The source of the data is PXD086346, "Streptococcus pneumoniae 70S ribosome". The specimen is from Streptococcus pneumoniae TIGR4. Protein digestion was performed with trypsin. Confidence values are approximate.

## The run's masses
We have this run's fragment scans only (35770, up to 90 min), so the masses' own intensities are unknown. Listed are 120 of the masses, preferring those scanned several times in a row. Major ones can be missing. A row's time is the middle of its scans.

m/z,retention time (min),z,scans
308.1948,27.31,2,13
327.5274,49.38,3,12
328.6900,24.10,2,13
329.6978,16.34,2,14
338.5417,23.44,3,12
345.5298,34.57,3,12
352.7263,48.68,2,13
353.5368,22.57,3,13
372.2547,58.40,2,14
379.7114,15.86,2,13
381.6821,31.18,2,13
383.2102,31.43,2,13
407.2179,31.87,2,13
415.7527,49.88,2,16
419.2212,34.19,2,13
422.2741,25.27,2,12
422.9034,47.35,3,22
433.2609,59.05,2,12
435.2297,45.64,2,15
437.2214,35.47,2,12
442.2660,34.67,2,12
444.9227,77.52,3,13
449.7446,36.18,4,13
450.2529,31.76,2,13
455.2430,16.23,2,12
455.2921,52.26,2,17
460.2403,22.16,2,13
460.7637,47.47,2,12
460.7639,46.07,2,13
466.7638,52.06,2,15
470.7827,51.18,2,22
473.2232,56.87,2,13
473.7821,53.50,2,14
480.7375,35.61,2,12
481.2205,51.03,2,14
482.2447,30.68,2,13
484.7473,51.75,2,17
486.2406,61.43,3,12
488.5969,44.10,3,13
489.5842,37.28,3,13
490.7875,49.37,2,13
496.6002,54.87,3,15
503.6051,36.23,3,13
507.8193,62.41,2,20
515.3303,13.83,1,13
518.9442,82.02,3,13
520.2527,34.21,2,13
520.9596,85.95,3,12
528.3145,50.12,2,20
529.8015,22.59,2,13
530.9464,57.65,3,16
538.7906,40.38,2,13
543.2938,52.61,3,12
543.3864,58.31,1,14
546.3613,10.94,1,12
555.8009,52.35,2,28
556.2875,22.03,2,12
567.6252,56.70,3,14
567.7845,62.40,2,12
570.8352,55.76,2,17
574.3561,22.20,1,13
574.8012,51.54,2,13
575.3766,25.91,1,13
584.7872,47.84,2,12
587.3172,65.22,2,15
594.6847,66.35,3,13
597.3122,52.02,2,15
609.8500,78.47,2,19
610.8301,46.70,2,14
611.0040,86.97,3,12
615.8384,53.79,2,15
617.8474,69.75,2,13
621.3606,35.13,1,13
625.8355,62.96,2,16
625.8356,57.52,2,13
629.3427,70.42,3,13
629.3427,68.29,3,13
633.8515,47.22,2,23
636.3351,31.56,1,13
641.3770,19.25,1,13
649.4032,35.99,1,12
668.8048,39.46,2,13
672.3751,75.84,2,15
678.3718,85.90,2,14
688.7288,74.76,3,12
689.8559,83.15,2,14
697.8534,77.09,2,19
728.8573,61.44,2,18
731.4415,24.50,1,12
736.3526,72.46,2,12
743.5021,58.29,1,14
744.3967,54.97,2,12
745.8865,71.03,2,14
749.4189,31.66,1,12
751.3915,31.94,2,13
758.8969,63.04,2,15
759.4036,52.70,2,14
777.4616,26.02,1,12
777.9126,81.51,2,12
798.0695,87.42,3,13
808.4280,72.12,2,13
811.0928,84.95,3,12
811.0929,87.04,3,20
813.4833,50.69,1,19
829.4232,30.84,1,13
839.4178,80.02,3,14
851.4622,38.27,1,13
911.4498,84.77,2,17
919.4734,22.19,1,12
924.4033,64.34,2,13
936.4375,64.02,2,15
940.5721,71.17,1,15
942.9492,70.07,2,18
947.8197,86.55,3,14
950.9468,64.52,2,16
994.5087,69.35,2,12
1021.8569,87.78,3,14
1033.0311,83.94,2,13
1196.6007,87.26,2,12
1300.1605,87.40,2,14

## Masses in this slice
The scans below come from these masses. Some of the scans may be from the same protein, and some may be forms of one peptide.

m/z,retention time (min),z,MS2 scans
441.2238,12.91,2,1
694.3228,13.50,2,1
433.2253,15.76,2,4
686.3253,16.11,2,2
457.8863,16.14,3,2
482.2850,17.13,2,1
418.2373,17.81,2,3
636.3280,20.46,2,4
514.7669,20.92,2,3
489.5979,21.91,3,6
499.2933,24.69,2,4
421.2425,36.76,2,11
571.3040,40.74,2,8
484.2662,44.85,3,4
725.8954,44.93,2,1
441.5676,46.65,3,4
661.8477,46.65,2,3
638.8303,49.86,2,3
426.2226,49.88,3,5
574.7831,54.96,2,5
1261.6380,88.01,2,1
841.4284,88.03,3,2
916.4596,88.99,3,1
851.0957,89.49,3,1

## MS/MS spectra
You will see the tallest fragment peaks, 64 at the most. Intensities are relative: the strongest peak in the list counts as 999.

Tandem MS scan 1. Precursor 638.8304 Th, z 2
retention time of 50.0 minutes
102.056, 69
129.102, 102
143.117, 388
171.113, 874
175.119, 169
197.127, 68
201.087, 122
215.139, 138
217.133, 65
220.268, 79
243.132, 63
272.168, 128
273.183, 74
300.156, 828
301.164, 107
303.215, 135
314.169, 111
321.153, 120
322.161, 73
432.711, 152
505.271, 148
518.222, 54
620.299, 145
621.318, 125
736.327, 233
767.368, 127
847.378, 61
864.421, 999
Suggested sequence: VAELPFDSDRK 99%
Protein: P-type Ca(2+) transporter (SP_1551, A0A0H2UQU8)
Annotation:
102.056,imm(E)
129.102,y1-H2O
143.117,a2
171.113,b2
201.087,internal-AE
215.139,internal-EL-CO
243.132,internal-EL
300.156,b3
303.215,y2
314.169,internal-AEL
432.711,y7^2+
505.271,y4
620.299,y5
767.368,y6
864.421,y7

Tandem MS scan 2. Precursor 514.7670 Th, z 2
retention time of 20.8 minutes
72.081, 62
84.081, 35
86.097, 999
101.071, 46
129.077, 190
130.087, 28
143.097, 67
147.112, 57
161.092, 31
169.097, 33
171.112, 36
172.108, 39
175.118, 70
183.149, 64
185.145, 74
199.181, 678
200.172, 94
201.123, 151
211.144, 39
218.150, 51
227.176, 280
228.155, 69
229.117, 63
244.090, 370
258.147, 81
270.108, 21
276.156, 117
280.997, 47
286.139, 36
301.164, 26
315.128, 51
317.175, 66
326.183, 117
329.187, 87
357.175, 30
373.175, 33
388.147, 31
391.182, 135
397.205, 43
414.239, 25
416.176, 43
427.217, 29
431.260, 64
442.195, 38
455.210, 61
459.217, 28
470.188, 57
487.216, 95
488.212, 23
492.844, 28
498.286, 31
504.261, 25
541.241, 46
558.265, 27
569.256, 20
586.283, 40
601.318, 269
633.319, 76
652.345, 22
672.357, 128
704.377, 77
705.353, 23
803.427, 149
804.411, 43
Suggested sequence: AGDIAPIDEK 99%
Protein: P-type Ca(2+) transporter (SP_1551, A0A0H2UQU8)
Annotation:
84.081,imm(K-NH3)
86.097,imm(L/I)
101.071,a2
130.087,y1-NH3
147.112,y1
244.090,b3
258.147,y2-H2O
276.156,y2
286.139,internal-GDI
301.164,y5^2+
357.175,b4
373.175,y3-H2O
391.182,y3
397.205,internal-DIAP
455.210,internal-PIDE
504.261,y4
601.318,y5
672.357,y6

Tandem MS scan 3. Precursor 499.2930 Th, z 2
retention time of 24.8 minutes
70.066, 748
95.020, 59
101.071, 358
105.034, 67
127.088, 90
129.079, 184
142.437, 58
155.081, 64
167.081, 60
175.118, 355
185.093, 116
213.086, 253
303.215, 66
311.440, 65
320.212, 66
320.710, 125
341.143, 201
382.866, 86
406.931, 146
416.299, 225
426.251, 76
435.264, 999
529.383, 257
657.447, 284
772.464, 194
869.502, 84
Suggested sequence: GAPDQLLKR 99%
Protein: P-type Ca(2+) transporter (SP_1551, A0A0H2UQU8)
Annotation:
70.066,imm(P)
101.071,a2
175.118,y1
185.093,internal-PD-CO
213.086,internal-PD
303.215,y2
320.710,y5-NH3^2+
341.143,b4
416.299,y3
426.251,y7-H2O^2+
435.264,y7^2+
529.383,y4
657.447,y5
772.464,y6

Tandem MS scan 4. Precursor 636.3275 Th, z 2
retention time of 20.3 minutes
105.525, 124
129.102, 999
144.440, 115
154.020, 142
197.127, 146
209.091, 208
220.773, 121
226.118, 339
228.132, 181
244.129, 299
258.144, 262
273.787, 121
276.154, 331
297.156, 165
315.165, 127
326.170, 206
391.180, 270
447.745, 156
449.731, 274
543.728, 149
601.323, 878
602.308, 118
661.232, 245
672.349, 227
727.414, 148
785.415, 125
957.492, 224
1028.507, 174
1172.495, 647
Relative to scan 2, this peptide measures about 243.12 Da heavier. Recurring here: scan 2's y2, y3, y5 and y6.
Suggested sequence: DKAGDIAPIDEK 99%
Protein: P-type Ca(2+) transporter (SP_1551, A0A0H2UQU8)
Annotation:
129.102,y1-H2O
226.118,b2-H2O
244.129,b2
258.144,y2-H2O
276.154,y2
297.156,b3-H2O
315.165,b3
326.170,internal-PID
391.180,y3
601.323,y5
672.349,y6
957.492,y9
1028.507,y10

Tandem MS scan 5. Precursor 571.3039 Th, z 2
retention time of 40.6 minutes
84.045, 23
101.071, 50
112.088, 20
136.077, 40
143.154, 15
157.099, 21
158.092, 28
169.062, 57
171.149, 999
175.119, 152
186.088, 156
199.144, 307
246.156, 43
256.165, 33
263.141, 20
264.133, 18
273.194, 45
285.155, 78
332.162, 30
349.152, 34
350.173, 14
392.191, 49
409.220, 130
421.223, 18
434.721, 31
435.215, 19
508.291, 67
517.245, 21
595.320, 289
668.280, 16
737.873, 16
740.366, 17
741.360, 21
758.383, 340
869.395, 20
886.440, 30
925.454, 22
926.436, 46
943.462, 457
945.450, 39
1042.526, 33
Suggested sequence: VVGQYSVYAR 99%
Protein: P-type Ca(2+) transporter (SP_1551, A0A0H2UQU8)
Annotation:
84.045,imm(Q-NH3)
101.071,imm(Q)
112.088,imm(R-NH3)
136.077,imm(Y)
157.099,internal-VG
158.092,y1-NH3
171.149,a2
175.119,y1
186.088,internal-GQ
199.144,b2
246.156,y2
256.165,b3
263.141,internal-VY
285.155,internal-VGQ
332.162,internal-YSV-H2O
349.152,internal-GQY
350.173,internal-YSV
392.191,y3-NH3
409.220,y3
434.721,y7-H2O^2+
435.215,y7-NH3^2+
508.291,y4
595.320,y5
740.366,y6-H2O
741.360,y6-NH3
758.383,y6
886.440,y7
925.454,y8-H2O
926.436,y8-NH3
943.462,y8
1042.526,y9

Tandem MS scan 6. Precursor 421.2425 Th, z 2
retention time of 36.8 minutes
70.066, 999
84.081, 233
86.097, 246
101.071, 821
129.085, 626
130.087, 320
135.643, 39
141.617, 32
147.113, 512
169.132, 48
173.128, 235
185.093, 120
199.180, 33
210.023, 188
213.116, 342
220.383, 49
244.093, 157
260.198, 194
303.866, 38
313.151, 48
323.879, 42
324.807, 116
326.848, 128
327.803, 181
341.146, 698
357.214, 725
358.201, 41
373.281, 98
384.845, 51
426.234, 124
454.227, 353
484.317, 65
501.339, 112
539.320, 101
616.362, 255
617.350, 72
Against scan 3, this peptide measures about 156.10 Da lighter. Shared peaks include scan 3's b4. Shifted by that mass: that scan's y2 to 147.113 (y1 here), y3 to 260.198 (y2 here), y4 to 373.281 (y3 here), y5 to 501.339 (y4 here), y6 to 616.362 (y5 here).
Suggested sequence: GAPDQLLK 99%
Protein: P-type Ca(2+) transporter (SP_1551, A0A0H2UQU8)
Annotation:
70.066,imm(P)
84.081,imm(K-NH3)
86.097,imm(L/I)
101.071,a2
130.087,y1-NH3
147.113,y1
244.093,internal-DQ
260.198,y2
313.151,a4
341.146,b4
357.214,y6^2+
373.281,y3
454.227,internal-PDQL
484.317,y4-NH3
501.339,y4
616.362,y5

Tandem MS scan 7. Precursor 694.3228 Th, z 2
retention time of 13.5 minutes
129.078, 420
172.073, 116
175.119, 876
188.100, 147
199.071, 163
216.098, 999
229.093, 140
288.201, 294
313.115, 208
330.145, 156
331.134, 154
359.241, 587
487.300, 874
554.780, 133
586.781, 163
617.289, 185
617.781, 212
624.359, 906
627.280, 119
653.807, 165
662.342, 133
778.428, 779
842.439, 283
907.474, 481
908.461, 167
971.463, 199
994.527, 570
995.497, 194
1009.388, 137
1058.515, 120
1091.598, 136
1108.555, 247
Suggested sequence: TNNSEM[Oxidation]AHQALR 99%
Protein: P-type Ca(2+) transporter (SP_1551, A0A0H2UQU8)
Annotation:
175.119,y1
188.100,a2
199.071,b2-NH3
216.098,b2
229.093,internal-NN
288.201,y2
313.115,b3-NH3
330.145,b3
359.241,y3
487.300,y4
554.780,y10-CH4SO^2+
586.781,y10^2+
624.359,y5
778.428,y7-CH4SO
842.439,y7
907.474,y8-CH4SO
971.463,y8
1058.515,y9
1108.555,y10-CH4SO

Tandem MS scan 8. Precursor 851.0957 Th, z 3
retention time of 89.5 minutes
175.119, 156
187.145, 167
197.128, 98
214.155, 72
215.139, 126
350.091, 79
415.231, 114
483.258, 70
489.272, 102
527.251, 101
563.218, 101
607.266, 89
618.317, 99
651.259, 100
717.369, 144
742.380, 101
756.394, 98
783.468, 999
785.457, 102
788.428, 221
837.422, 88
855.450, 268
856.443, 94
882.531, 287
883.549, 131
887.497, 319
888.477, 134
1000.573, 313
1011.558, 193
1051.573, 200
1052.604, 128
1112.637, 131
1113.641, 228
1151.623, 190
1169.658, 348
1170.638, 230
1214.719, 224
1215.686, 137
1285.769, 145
Suggested sequence: GASDM[Oxidation]ILADDNFATIIVAVEEGRK 90%
Protein: P-type Ca(2+) transporter (SP_1551, A0A0H2UQU8)
Annotation:
489.272,y4
618.317,y5
788.428,y7
887.497,y8
1000.573,y9
1113.641,y10
1214.719,y11
1285.769,y12
Likely co-fragmented peptide: TLGQQIDVPVFALGTEVPAVEIVR/3 at m/z 851.14, with y1 175.119, b2 215.139, y7 783.468, b8 855.450, b10 1051.573, y11 1169.658

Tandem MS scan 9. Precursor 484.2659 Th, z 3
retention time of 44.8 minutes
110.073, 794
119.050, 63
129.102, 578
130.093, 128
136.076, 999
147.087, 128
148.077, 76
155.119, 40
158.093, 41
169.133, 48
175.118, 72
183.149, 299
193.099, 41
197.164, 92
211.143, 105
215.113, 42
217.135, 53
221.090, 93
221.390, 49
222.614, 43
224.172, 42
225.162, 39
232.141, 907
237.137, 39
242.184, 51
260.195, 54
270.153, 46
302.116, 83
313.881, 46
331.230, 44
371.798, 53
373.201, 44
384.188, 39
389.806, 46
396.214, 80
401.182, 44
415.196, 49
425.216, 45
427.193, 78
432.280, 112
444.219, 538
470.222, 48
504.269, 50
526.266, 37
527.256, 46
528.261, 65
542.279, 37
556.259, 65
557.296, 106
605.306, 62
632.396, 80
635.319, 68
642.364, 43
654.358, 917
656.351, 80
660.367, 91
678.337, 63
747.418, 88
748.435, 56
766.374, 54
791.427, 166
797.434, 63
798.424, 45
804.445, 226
Suggested sequence: KLMSTVHPLPDGR 99%
Protein: P-type Ca(2+) transporter (SP_1551, A0A0H2UQU8)
Annotation:
110.073,imm(H)
158.093,y1-NH3
175.118,y1
183.149,internal-PL-CO
211.143,internal-PL
215.113,y2-NH3
222.614,y4^2+
224.172,b2-H2O
225.162,b2-NH3
232.141,y2
242.184,b2
270.153,y5-H2O^2+
396.214,y7^2+
425.216,internal-STVH
427.193,y4-NH3
444.219,y4
557.296,y5
605.306,y11^2+
642.364,b6-H2O
654.358,y6
660.367,b6
791.427,y7
797.434,b7

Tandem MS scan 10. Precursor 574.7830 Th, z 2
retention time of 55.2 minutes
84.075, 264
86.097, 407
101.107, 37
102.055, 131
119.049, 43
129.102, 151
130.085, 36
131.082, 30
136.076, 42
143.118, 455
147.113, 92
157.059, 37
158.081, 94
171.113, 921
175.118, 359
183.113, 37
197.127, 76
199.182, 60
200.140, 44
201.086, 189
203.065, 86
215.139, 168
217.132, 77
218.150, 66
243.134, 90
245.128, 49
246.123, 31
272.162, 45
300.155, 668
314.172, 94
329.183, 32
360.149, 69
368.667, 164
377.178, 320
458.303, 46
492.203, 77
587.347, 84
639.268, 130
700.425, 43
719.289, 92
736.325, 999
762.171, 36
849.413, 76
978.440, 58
Against scan 1, the neutral mass is about 128.09 Da lighter. Shared peaks include that scan's b2 and b3. Shifted by that mass: that scan's y2 to 175.118 (y1 here), y4 to 377.178 (y3 here), y5 to 492.203 (y4 here), y6 to 639.268 (y5 here), y7 to 736.325 (y6 here).
Suggested sequence: VAELPFDSDR 99%
Protein: P-type Ca(2+) transporter (SP_1551, A0A0H2UQU8)
Annotation:
86.097,imm(L/I)
102.055,imm(E)
143.118,a2
171.113,b2
175.118,y1
201.086,internal-AE
203.065,internal-DS
215.139,internal-EL-CO
217.132,internal-PF-CO
243.134,internal-EL
245.128,internal-PF
272.162,a3
300.155,b3
314.172,internal-AEL
360.149,y3-NH3
368.667,y6^2+
377.178,y3
492.203,y4
639.268,y5
719.289,y6-NH3
736.325,y6
849.413,y7
978.440,y8

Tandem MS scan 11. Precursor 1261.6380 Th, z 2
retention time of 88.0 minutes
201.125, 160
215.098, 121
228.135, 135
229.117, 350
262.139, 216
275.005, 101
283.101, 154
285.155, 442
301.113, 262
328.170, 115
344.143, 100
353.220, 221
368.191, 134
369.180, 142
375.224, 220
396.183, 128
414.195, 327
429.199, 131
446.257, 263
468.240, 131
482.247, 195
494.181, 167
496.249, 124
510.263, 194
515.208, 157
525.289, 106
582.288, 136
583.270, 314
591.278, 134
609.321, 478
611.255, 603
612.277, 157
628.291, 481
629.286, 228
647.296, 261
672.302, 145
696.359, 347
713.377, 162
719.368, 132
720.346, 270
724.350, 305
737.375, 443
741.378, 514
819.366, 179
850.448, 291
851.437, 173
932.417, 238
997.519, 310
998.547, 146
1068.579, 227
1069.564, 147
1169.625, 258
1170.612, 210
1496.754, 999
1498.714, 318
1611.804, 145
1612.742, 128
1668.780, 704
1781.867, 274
Suggested sequence: IDVEGNLIGDPTETAFIQYALDK 99%
Protein: P-type Ca(2+) transporter (SP_1551, A0A0H2UQU8)
Annotation:
201.125,a2
228.135,internal-NL
229.117,b2
262.139,y2
283.101,internal-EGN-H2O
285.155,internal-GNL
301.113,internal-EGN
344.143,internal-DVE
375.224,y3
414.195,internal-EGNL
446.257,y4
496.249,b5-H2O
609.321,y5
611.255,b6-NH3
628.291,b6
647.296,internal-PTETAF
713.377,a7
719.368,y6-H2O
720.346,y6-NH3
724.350,b7-NH3
737.375,y6
741.378,b7
850.448,y7
997.519,y8
1068.579,y9
1169.625,y10
1496.754,y13
1611.804,y14
1668.780,y15
1781.867,y16

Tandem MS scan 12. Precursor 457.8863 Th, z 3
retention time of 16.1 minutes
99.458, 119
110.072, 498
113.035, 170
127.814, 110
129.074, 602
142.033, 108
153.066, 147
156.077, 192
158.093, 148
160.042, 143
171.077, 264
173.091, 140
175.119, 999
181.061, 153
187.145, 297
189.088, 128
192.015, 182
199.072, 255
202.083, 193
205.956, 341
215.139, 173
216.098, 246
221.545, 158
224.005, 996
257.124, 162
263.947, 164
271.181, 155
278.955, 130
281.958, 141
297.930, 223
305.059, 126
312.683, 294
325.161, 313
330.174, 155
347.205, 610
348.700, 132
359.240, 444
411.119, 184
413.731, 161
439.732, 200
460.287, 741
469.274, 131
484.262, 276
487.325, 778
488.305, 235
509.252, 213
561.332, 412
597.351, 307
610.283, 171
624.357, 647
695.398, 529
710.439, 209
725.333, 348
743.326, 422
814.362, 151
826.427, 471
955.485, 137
Compared with scan 7, this peptide measures about 15.99 Da lighter. The peaks in common include scan 7's b2, y1, y3 and y5. Shifted by that mass: that scan's y7 to 826.427, y8 to 955.485.
Suggested sequence: TNNSEMAHQALR 99%
Protein: P-type Ca(2+) transporter (SP_1551, A0A0H2UQU8)
Annotation:
110.072,imm(H)
158.093,y1-NH3
175.119,y1
199.072,b2-NH3
216.098,b2
271.181,y2-NH3
312.683,y5^2+
359.240,y3
624.357,y5
695.398,y6
826.427,y7
955.485,y8

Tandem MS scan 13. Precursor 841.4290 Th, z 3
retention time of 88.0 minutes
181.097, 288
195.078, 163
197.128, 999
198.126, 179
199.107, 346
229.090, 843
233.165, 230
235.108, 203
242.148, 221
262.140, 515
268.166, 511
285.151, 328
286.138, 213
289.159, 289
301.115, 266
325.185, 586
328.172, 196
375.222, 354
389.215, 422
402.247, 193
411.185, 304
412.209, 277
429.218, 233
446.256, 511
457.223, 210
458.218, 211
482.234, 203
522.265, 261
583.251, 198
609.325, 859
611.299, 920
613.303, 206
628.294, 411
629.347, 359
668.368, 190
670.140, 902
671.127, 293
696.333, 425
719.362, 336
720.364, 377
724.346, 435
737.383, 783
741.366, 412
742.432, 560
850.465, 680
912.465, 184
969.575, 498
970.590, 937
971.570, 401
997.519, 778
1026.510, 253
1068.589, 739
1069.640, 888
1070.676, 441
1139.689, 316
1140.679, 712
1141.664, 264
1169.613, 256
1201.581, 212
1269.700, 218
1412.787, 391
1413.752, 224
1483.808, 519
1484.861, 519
The same neutral mass as scan 11, at another charge and at about the same time. Recurring here: scan 11's y3, y4, y5, y6, y7, y8, y9 and y10.
Suggested sequence: IDVEGNLIGDPTETAFIQYALDK 99%
Protein: P-type Ca(2+) transporter (SP_1551, A0A0H2UQU8)
Annotation:
262.140,y2
286.138,internal-VEG
301.115,internal-EGN
375.222,y3
389.215,internal-FIQ
446.256,y4
457.223,b4
609.325,y5
628.294,b6
719.362,y6-H2O
720.364,y6-NH3
724.346,b7-NH3
737.383,y6
741.366,b7
850.465,y7
997.519,y8
1026.510,b10
1068.589,y9
1169.613,y10

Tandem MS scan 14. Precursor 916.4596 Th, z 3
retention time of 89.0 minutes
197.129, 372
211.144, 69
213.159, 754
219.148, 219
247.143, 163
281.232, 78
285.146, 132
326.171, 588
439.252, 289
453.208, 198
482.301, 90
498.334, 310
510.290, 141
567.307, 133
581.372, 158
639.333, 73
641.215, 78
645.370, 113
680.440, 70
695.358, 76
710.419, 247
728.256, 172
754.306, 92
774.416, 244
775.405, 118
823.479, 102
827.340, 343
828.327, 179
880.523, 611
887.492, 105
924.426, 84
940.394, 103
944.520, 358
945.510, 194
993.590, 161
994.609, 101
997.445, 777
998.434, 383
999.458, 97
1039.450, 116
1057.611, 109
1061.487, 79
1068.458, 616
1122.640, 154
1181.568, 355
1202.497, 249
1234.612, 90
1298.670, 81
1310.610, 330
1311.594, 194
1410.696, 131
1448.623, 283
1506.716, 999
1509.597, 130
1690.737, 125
Suggested sequence: VFYDAVLHDSADDIELGLEM[Oxidation]PLLR 90%
Protein: P-type Ca(2+) transporter (SP_1551, A0A0H2UQU8)
Annotation:
219.148,a2
247.143,b2
498.334,y4
581.372,y5-CH4SO
645.370,y5
710.419,y6-CH4SO
774.416,y6
880.523,y8-CH4SO
887.492,y7
944.520,y8
1057.611,y9
1122.640,y10-CH4SO
1448.623,b13
1690.737,b15

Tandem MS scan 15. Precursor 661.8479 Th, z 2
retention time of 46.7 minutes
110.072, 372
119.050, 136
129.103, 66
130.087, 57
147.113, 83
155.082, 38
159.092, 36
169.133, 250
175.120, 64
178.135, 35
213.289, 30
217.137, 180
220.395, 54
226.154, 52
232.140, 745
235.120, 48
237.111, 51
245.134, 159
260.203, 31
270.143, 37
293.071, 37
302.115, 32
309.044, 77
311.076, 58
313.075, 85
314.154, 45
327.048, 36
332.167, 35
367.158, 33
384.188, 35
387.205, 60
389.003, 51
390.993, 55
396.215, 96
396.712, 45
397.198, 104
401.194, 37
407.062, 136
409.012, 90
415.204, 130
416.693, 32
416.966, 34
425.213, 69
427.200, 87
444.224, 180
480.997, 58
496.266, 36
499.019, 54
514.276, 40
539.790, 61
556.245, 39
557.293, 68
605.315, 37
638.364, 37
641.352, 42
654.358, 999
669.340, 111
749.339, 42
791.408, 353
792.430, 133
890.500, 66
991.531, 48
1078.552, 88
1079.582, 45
Compared with scan 9, this peptide measures about 128.09 Da lighter. The peaks in common include that scan's y1, y2, y4, y6, y7^2+ and y11^2+. Shifted by that mass: that scan's b7 to 669.340 (b6 here).
Suggested sequence: LMSTVHPLPDGR 99%
Protein: P-type Ca(2+) transporter (SP_1551, A0A0H2UQU8)
Annotation:
110.072,imm(H)
175.120,y1
217.137,a2
232.140,y2
235.120,internal-HP
245.134,b2
314.154,b3-H2O
332.167,b3
387.205,y7-H2O^2+
396.215,y7^2+
415.204,b4-H2O
425.213,internal-STVH
427.200,y4-NH3
444.224,y4
496.266,y9^2+
514.276,b5-H2O
539.790,y10^2+
605.315,y11^2+
654.358,y6
669.340,b6
791.408,y7
890.500,y8
991.531,y9
1078.552,y10

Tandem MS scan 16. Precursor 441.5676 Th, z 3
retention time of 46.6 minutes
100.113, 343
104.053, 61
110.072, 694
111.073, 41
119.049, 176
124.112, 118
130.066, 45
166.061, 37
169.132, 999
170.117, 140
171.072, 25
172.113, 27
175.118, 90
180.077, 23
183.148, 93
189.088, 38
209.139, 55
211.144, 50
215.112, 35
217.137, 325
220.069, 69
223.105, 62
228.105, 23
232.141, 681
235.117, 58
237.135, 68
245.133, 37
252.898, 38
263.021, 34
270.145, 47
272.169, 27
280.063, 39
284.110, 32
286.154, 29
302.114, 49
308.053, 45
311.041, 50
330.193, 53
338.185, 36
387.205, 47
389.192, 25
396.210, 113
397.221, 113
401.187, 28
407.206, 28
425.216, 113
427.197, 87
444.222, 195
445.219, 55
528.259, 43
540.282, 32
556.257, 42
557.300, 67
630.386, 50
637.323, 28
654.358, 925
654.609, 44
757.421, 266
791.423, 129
The same neutral mass as scan 15, at another charge and at about the same time. Recurring here: scan 15's b2, y1, y2, y4, y6, y7 and y7^2+.
Suggested sequence: LMSTVHPLPDGR 99%
Protein: P-type Ca(2+) transporter (SP_1551, A0A0H2UQU8)
Annotation:
104.053,imm(M)
110.072,imm(H)
175.118,y1
183.148,internal-PL-CO
189.088,internal-ST
209.139,internal-VH-CO
211.144,internal-PL
215.112,y2-NH3
217.137,a2
232.141,y2
235.117,internal-HP
237.135,internal-VH
245.133,b2
270.145,y5-H2O^2+
338.185,internal-TVH
387.205,y7-H2O^2+
396.210,y7^2+
425.216,internal-STVH
427.197,y4-NH3
444.222,y4
540.282,y5-NH3
557.300,y5
637.323,y6-NH3
654.358,y6
791.423,y7

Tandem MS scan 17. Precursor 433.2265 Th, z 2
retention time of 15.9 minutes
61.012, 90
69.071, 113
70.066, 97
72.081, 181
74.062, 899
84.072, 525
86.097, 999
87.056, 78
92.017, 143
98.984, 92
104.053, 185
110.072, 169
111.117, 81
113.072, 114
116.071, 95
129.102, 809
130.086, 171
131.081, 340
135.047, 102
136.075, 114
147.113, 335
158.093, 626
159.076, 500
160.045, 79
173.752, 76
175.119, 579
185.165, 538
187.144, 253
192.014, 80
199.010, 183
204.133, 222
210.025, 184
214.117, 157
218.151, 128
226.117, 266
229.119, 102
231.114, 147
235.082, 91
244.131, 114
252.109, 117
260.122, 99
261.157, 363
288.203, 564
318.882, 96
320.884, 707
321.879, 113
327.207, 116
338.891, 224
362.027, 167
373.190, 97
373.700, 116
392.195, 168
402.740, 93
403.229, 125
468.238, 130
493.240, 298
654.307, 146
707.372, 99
Suggested sequence: TGTLTMNK 99%
Protein: P-type Ca(2+) transporter (SP_1551, A0A0H2UQU8)
Annotation:
86.097,imm(L/I)
87.056,imm(N)
104.053,imm(M)
129.102,y1-H2O
130.086,y1-NH3
131.081,a2
147.113,y1
159.076,b2
244.131,y2-NH3
260.122,b3
261.157,y2
373.700,y7-H2O^2+
392.195,y3
493.240,y4
707.372,y6

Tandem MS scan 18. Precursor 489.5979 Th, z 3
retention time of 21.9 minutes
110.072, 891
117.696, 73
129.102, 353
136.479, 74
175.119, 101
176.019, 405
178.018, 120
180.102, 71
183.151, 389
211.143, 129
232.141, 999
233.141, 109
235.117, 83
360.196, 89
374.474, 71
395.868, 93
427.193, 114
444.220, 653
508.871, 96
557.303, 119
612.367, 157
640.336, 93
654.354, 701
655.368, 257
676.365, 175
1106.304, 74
Against scan 9, the neutral mass is about 16.00 Da heavier. Recurring here: that scan's y1, y2, y4, y5 and y6. Shifted by that mass: that scan's b6 to 676.365.
Suggested sequence: KLM[Oxidation]STVHPLPDGR 99%
Protein: P-type Ca(2+) transporter (SP_1551, A0A0H2UQU8)
Annotation:
110.072,imm(H)
175.119,y1
183.151,internal-PL-CO
211.143,internal-PL
232.141,y2
235.117,internal-HP
427.193,y4-NH3
444.220,y4
557.303,y5
612.367,b6-CH4SO
654.354,y6
676.365,b6

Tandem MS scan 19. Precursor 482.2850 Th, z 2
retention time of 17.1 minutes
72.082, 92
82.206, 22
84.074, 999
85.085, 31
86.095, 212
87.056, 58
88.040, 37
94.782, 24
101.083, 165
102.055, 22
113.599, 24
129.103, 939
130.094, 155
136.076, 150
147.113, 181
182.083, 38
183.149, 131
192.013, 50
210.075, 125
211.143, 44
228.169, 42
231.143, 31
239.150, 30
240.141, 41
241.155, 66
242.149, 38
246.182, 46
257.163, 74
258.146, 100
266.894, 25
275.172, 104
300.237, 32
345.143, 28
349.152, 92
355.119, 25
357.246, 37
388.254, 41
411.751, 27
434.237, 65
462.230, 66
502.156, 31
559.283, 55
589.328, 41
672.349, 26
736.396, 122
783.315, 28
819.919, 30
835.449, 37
Suggested sequence: KVFSNIQK 99%
Protein: P-type Ca(2+) transporter (SP_1551, A0A0H2UQU8)
Annotation:
72.082,imm(V)
86.095,imm(L/I)
87.056,imm(N)
129.103,y1-H2O
147.113,y1
211.143,b2-NH3
228.169,b2
258.146,y2-NH3
275.172,y2
349.152,internal-FSN
388.254,y3
462.230,internal-FSNI
559.283,b5-NH3
589.328,y5
736.396,y6

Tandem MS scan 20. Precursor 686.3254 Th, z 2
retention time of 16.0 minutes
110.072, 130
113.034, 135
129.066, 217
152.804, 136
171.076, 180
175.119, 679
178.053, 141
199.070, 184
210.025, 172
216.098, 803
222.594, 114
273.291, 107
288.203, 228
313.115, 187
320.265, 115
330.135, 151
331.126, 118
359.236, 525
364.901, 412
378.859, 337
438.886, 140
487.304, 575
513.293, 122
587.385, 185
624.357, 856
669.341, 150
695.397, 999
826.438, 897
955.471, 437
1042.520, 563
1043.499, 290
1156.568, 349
Same neutral mass as scan 12, in a different charge state and at about the same time. Recurring here: scan 12's b2, y1, y3, y5, y6, y7 and y8.
Suggested sequence: TNNSEMAHQALR 99%
Protein: P-type Ca(2+) transporter (SP_1551, A0A0H2UQU8)
Annotation:
110.072,imm(H)
175.119,y1
199.070,b2-NH3
216.098,b2
288.203,y2
313.115,b3-NH3
330.135,b3
331.126,internal-NSE
359.236,y3
487.304,y4
624.357,y5
695.397,y6
826.438,y7
955.471,y8
1042.520,y9
1156.568,y10

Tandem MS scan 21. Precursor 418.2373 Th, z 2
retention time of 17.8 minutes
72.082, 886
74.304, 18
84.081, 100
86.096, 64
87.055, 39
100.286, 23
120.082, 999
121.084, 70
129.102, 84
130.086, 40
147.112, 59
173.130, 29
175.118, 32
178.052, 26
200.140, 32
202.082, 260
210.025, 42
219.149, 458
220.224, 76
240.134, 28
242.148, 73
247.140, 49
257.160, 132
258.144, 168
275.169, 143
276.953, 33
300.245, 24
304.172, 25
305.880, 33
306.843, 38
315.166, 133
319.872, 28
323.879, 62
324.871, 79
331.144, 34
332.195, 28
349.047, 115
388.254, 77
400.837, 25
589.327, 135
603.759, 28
Against scan 19, the neutral mass is about 128.10 Da lighter. Shared peaks include that scan's y1, y2, y3 and y5.
Suggested sequence: VFSNIQK 85%
Protein: P-type Ca(2+) transporter (SP_1551, A0A0H2UQU8)
Annotation:
72.082,imm(V)
84.081,imm(K-NH3)
86.096,imm(L/I)
87.055,imm(N)
120.082,imm(F)
121.084,imm(F) isotope
129.102,y1-H2O
130.086,y1-NH3
147.112,y1
202.082,internal-SN
219.149,a2
242.148,internal-IQ
247.140,b2
257.160,y2-H2O
258.144,y2-NH3
275.169,y2
315.166,internal-SNI
388.254,y3
589.327,y5

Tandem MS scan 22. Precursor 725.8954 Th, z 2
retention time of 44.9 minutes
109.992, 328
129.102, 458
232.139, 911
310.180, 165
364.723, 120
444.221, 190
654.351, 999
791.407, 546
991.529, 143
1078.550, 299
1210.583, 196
Same neutral mass as scan 9, in a different charge state and at about the same time. Shared peaks include scan 9's y2, y4 and y6.
Suggested sequence: KLMSTVHPLPDGR 99%
Protein: P-type Ca(2+) transporter (SP_1551, A0A0H2UQU8)
Annotation:
232.139,y2
444.221,y4
654.351,y6
791.407,y7
991.529,y9
1078.550,y10

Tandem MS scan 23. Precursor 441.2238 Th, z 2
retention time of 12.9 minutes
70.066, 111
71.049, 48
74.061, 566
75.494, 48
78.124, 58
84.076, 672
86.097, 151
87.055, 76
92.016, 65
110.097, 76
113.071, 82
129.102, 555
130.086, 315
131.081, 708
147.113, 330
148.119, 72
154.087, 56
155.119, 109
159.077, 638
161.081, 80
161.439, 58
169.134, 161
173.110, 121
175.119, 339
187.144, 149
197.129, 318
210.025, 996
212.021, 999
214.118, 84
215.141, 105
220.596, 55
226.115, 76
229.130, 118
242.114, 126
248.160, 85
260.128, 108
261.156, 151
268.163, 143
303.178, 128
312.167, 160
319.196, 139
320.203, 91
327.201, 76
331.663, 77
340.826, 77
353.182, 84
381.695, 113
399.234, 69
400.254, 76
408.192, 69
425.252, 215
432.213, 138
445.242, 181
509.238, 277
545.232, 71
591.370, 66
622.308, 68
Against scan 17, the neutral mass is about 15.99 Da heavier. The peaks in common include scan 17's b2, b3, y1 and y2. Moved by the same mass: that scan's y3 to 408.192, y4 to 509.238.
Suggested sequence: TGTLTM[Oxidation]NK 99%
Protein: P-type Ca(2+) transporter (SP_1551, A0A0H2UQU8)
Annotation:
74.061,a1
86.097,imm(L/I)
87.055,imm(N)
129.102,y1-H2O
130.086,y1-NH3
131.081,a2
147.113,y1
159.077,b2
242.114,b3-H2O
260.128,b3
261.156,y2
353.182,y6-H2O^2+
381.695,y7-H2O^2+
408.192,y3
445.242,y4-CH4SO
509.238,y4

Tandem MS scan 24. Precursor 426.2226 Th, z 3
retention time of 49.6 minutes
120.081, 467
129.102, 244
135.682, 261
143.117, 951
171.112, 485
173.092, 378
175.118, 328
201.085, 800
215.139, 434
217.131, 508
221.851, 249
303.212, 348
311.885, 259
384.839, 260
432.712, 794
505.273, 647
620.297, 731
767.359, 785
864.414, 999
The same neutral mass as scan 1, at another charge and at about the same time. Recurring here: scan 1's b2, y2, y4, y5, y6, y7 and y7^2+.
Suggested sequence: VAELPFDSDRK 99%
Protein: P-type Ca(2+) transporter (SP_1551, A0A0H2UQU8)
Annotation:
120.081,imm(F)
129.102,y1-H2O
143.117,a2
171.112,b2
173.092,internal-AE-CO
201.085,internal-AE
303.212,y2
432.712,y7^2+
505.273,y4
620.297,y5
767.359,y6
864.414,y7

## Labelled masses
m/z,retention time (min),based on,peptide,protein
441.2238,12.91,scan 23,TGTLTM[Oxidation]NK,P-type Ca(2+) transporter (A0A0H2UQU8)
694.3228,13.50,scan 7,TNNSEM[Oxidation]AHQALR,P-type Ca(2+) transporter (A0A0H2UQU8)
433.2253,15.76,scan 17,TGTLTMNK,P-type Ca(2+) transporter (A0A0H2UQU8)
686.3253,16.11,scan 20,TNNSEMAHQALR,P-type Ca(2+) transporter (A0A0H2UQU8)
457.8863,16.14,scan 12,TNNSEMAHQALR,P-type Ca(2+) transporter (A0A0H2UQU8)
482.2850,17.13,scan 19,KVFSNIQK,P-type Ca(2+) transporter (A0A0H2UQU8)
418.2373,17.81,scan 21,VFSNIQK,P-type Ca(2+) transporter (A0A0H2UQU8)
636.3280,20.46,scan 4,DKAGDIAPIDEK,P-type Ca(2+) transporter (A0A0H2UQU8)
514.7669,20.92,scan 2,AGDIAPIDEK,P-type Ca(2+) transporter (A0A0H2UQU8)
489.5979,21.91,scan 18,KLM[Oxidation]STVHPLPDGR,P-type Ca(2+) transporter (A0A0H2UQU8)
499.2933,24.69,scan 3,GAPDQLLKR,P-type Ca(2+) transporter (A0A0H2UQU8)
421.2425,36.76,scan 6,GAPDQLLK,P-type Ca(2+) transporter (A0A0H2UQU8)
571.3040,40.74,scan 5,VVGQYSVYAR,P-type Ca(2+) transporter (A0A0H2UQU8)
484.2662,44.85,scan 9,KLMSTVHPLPDGR,P-type Ca(2+) transporter (A0A0H2UQU8)
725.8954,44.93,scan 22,KLMSTVHPLPDGR,P-type Ca(2+) transporter (A0A0H2UQU8)
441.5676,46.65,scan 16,LMSTVHPLPDGR,P-type Ca(2+) transporter (A0A0H2UQU8)
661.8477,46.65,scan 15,LMSTVHPLPDGR,P-type Ca(2+) transporter (A0A0H2UQU8)
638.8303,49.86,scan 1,VAELPFDSDRK,P-type Ca(2+) transporter (A0A0H2UQU8)
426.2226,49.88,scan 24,VAELPFDSDRK,P-type Ca(2+) transporter (A0A0H2UQU8)
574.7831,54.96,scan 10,VAELPFDSDR,P-type Ca(2+) transporter (A0A0H2UQU8)
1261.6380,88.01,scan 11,IDVEGNLIGDPTETAFIQYALDK,P-type Ca(2+) transporter (A0A0H2UQU8)
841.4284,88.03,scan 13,IDVEGNLIGDPTETAFIQYALDK,P-type Ca(2+) transporter (A0A0H2UQU8)
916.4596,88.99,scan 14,VFYDAVLHDSADDIELGLEM[Oxidation]PLLR,P-type Ca(2+) transporter (A0A0H2UQU8)
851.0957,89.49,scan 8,GASDM[Oxidation]ILADDNFATIIVAVEEGRK,P-type Ca(2+) transporter (A0A0H2UQU8)

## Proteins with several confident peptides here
- Scans 1, 2, 3, 4, 5, 6, 7, 8, 9, 10, 11, 12, 13, 14, 15, 16, 17, 18, 19, 20, 21, 22, 23 and 24: 16 peptides of P-type Ca(2+) transporter (SP_1551, A0A0H2UQU8). These scans cover residues 354-361, 367-390, 400-422, 436-458, 465-473, 478-489, 496-507, 609-618 and 670-700 of its 914 residues.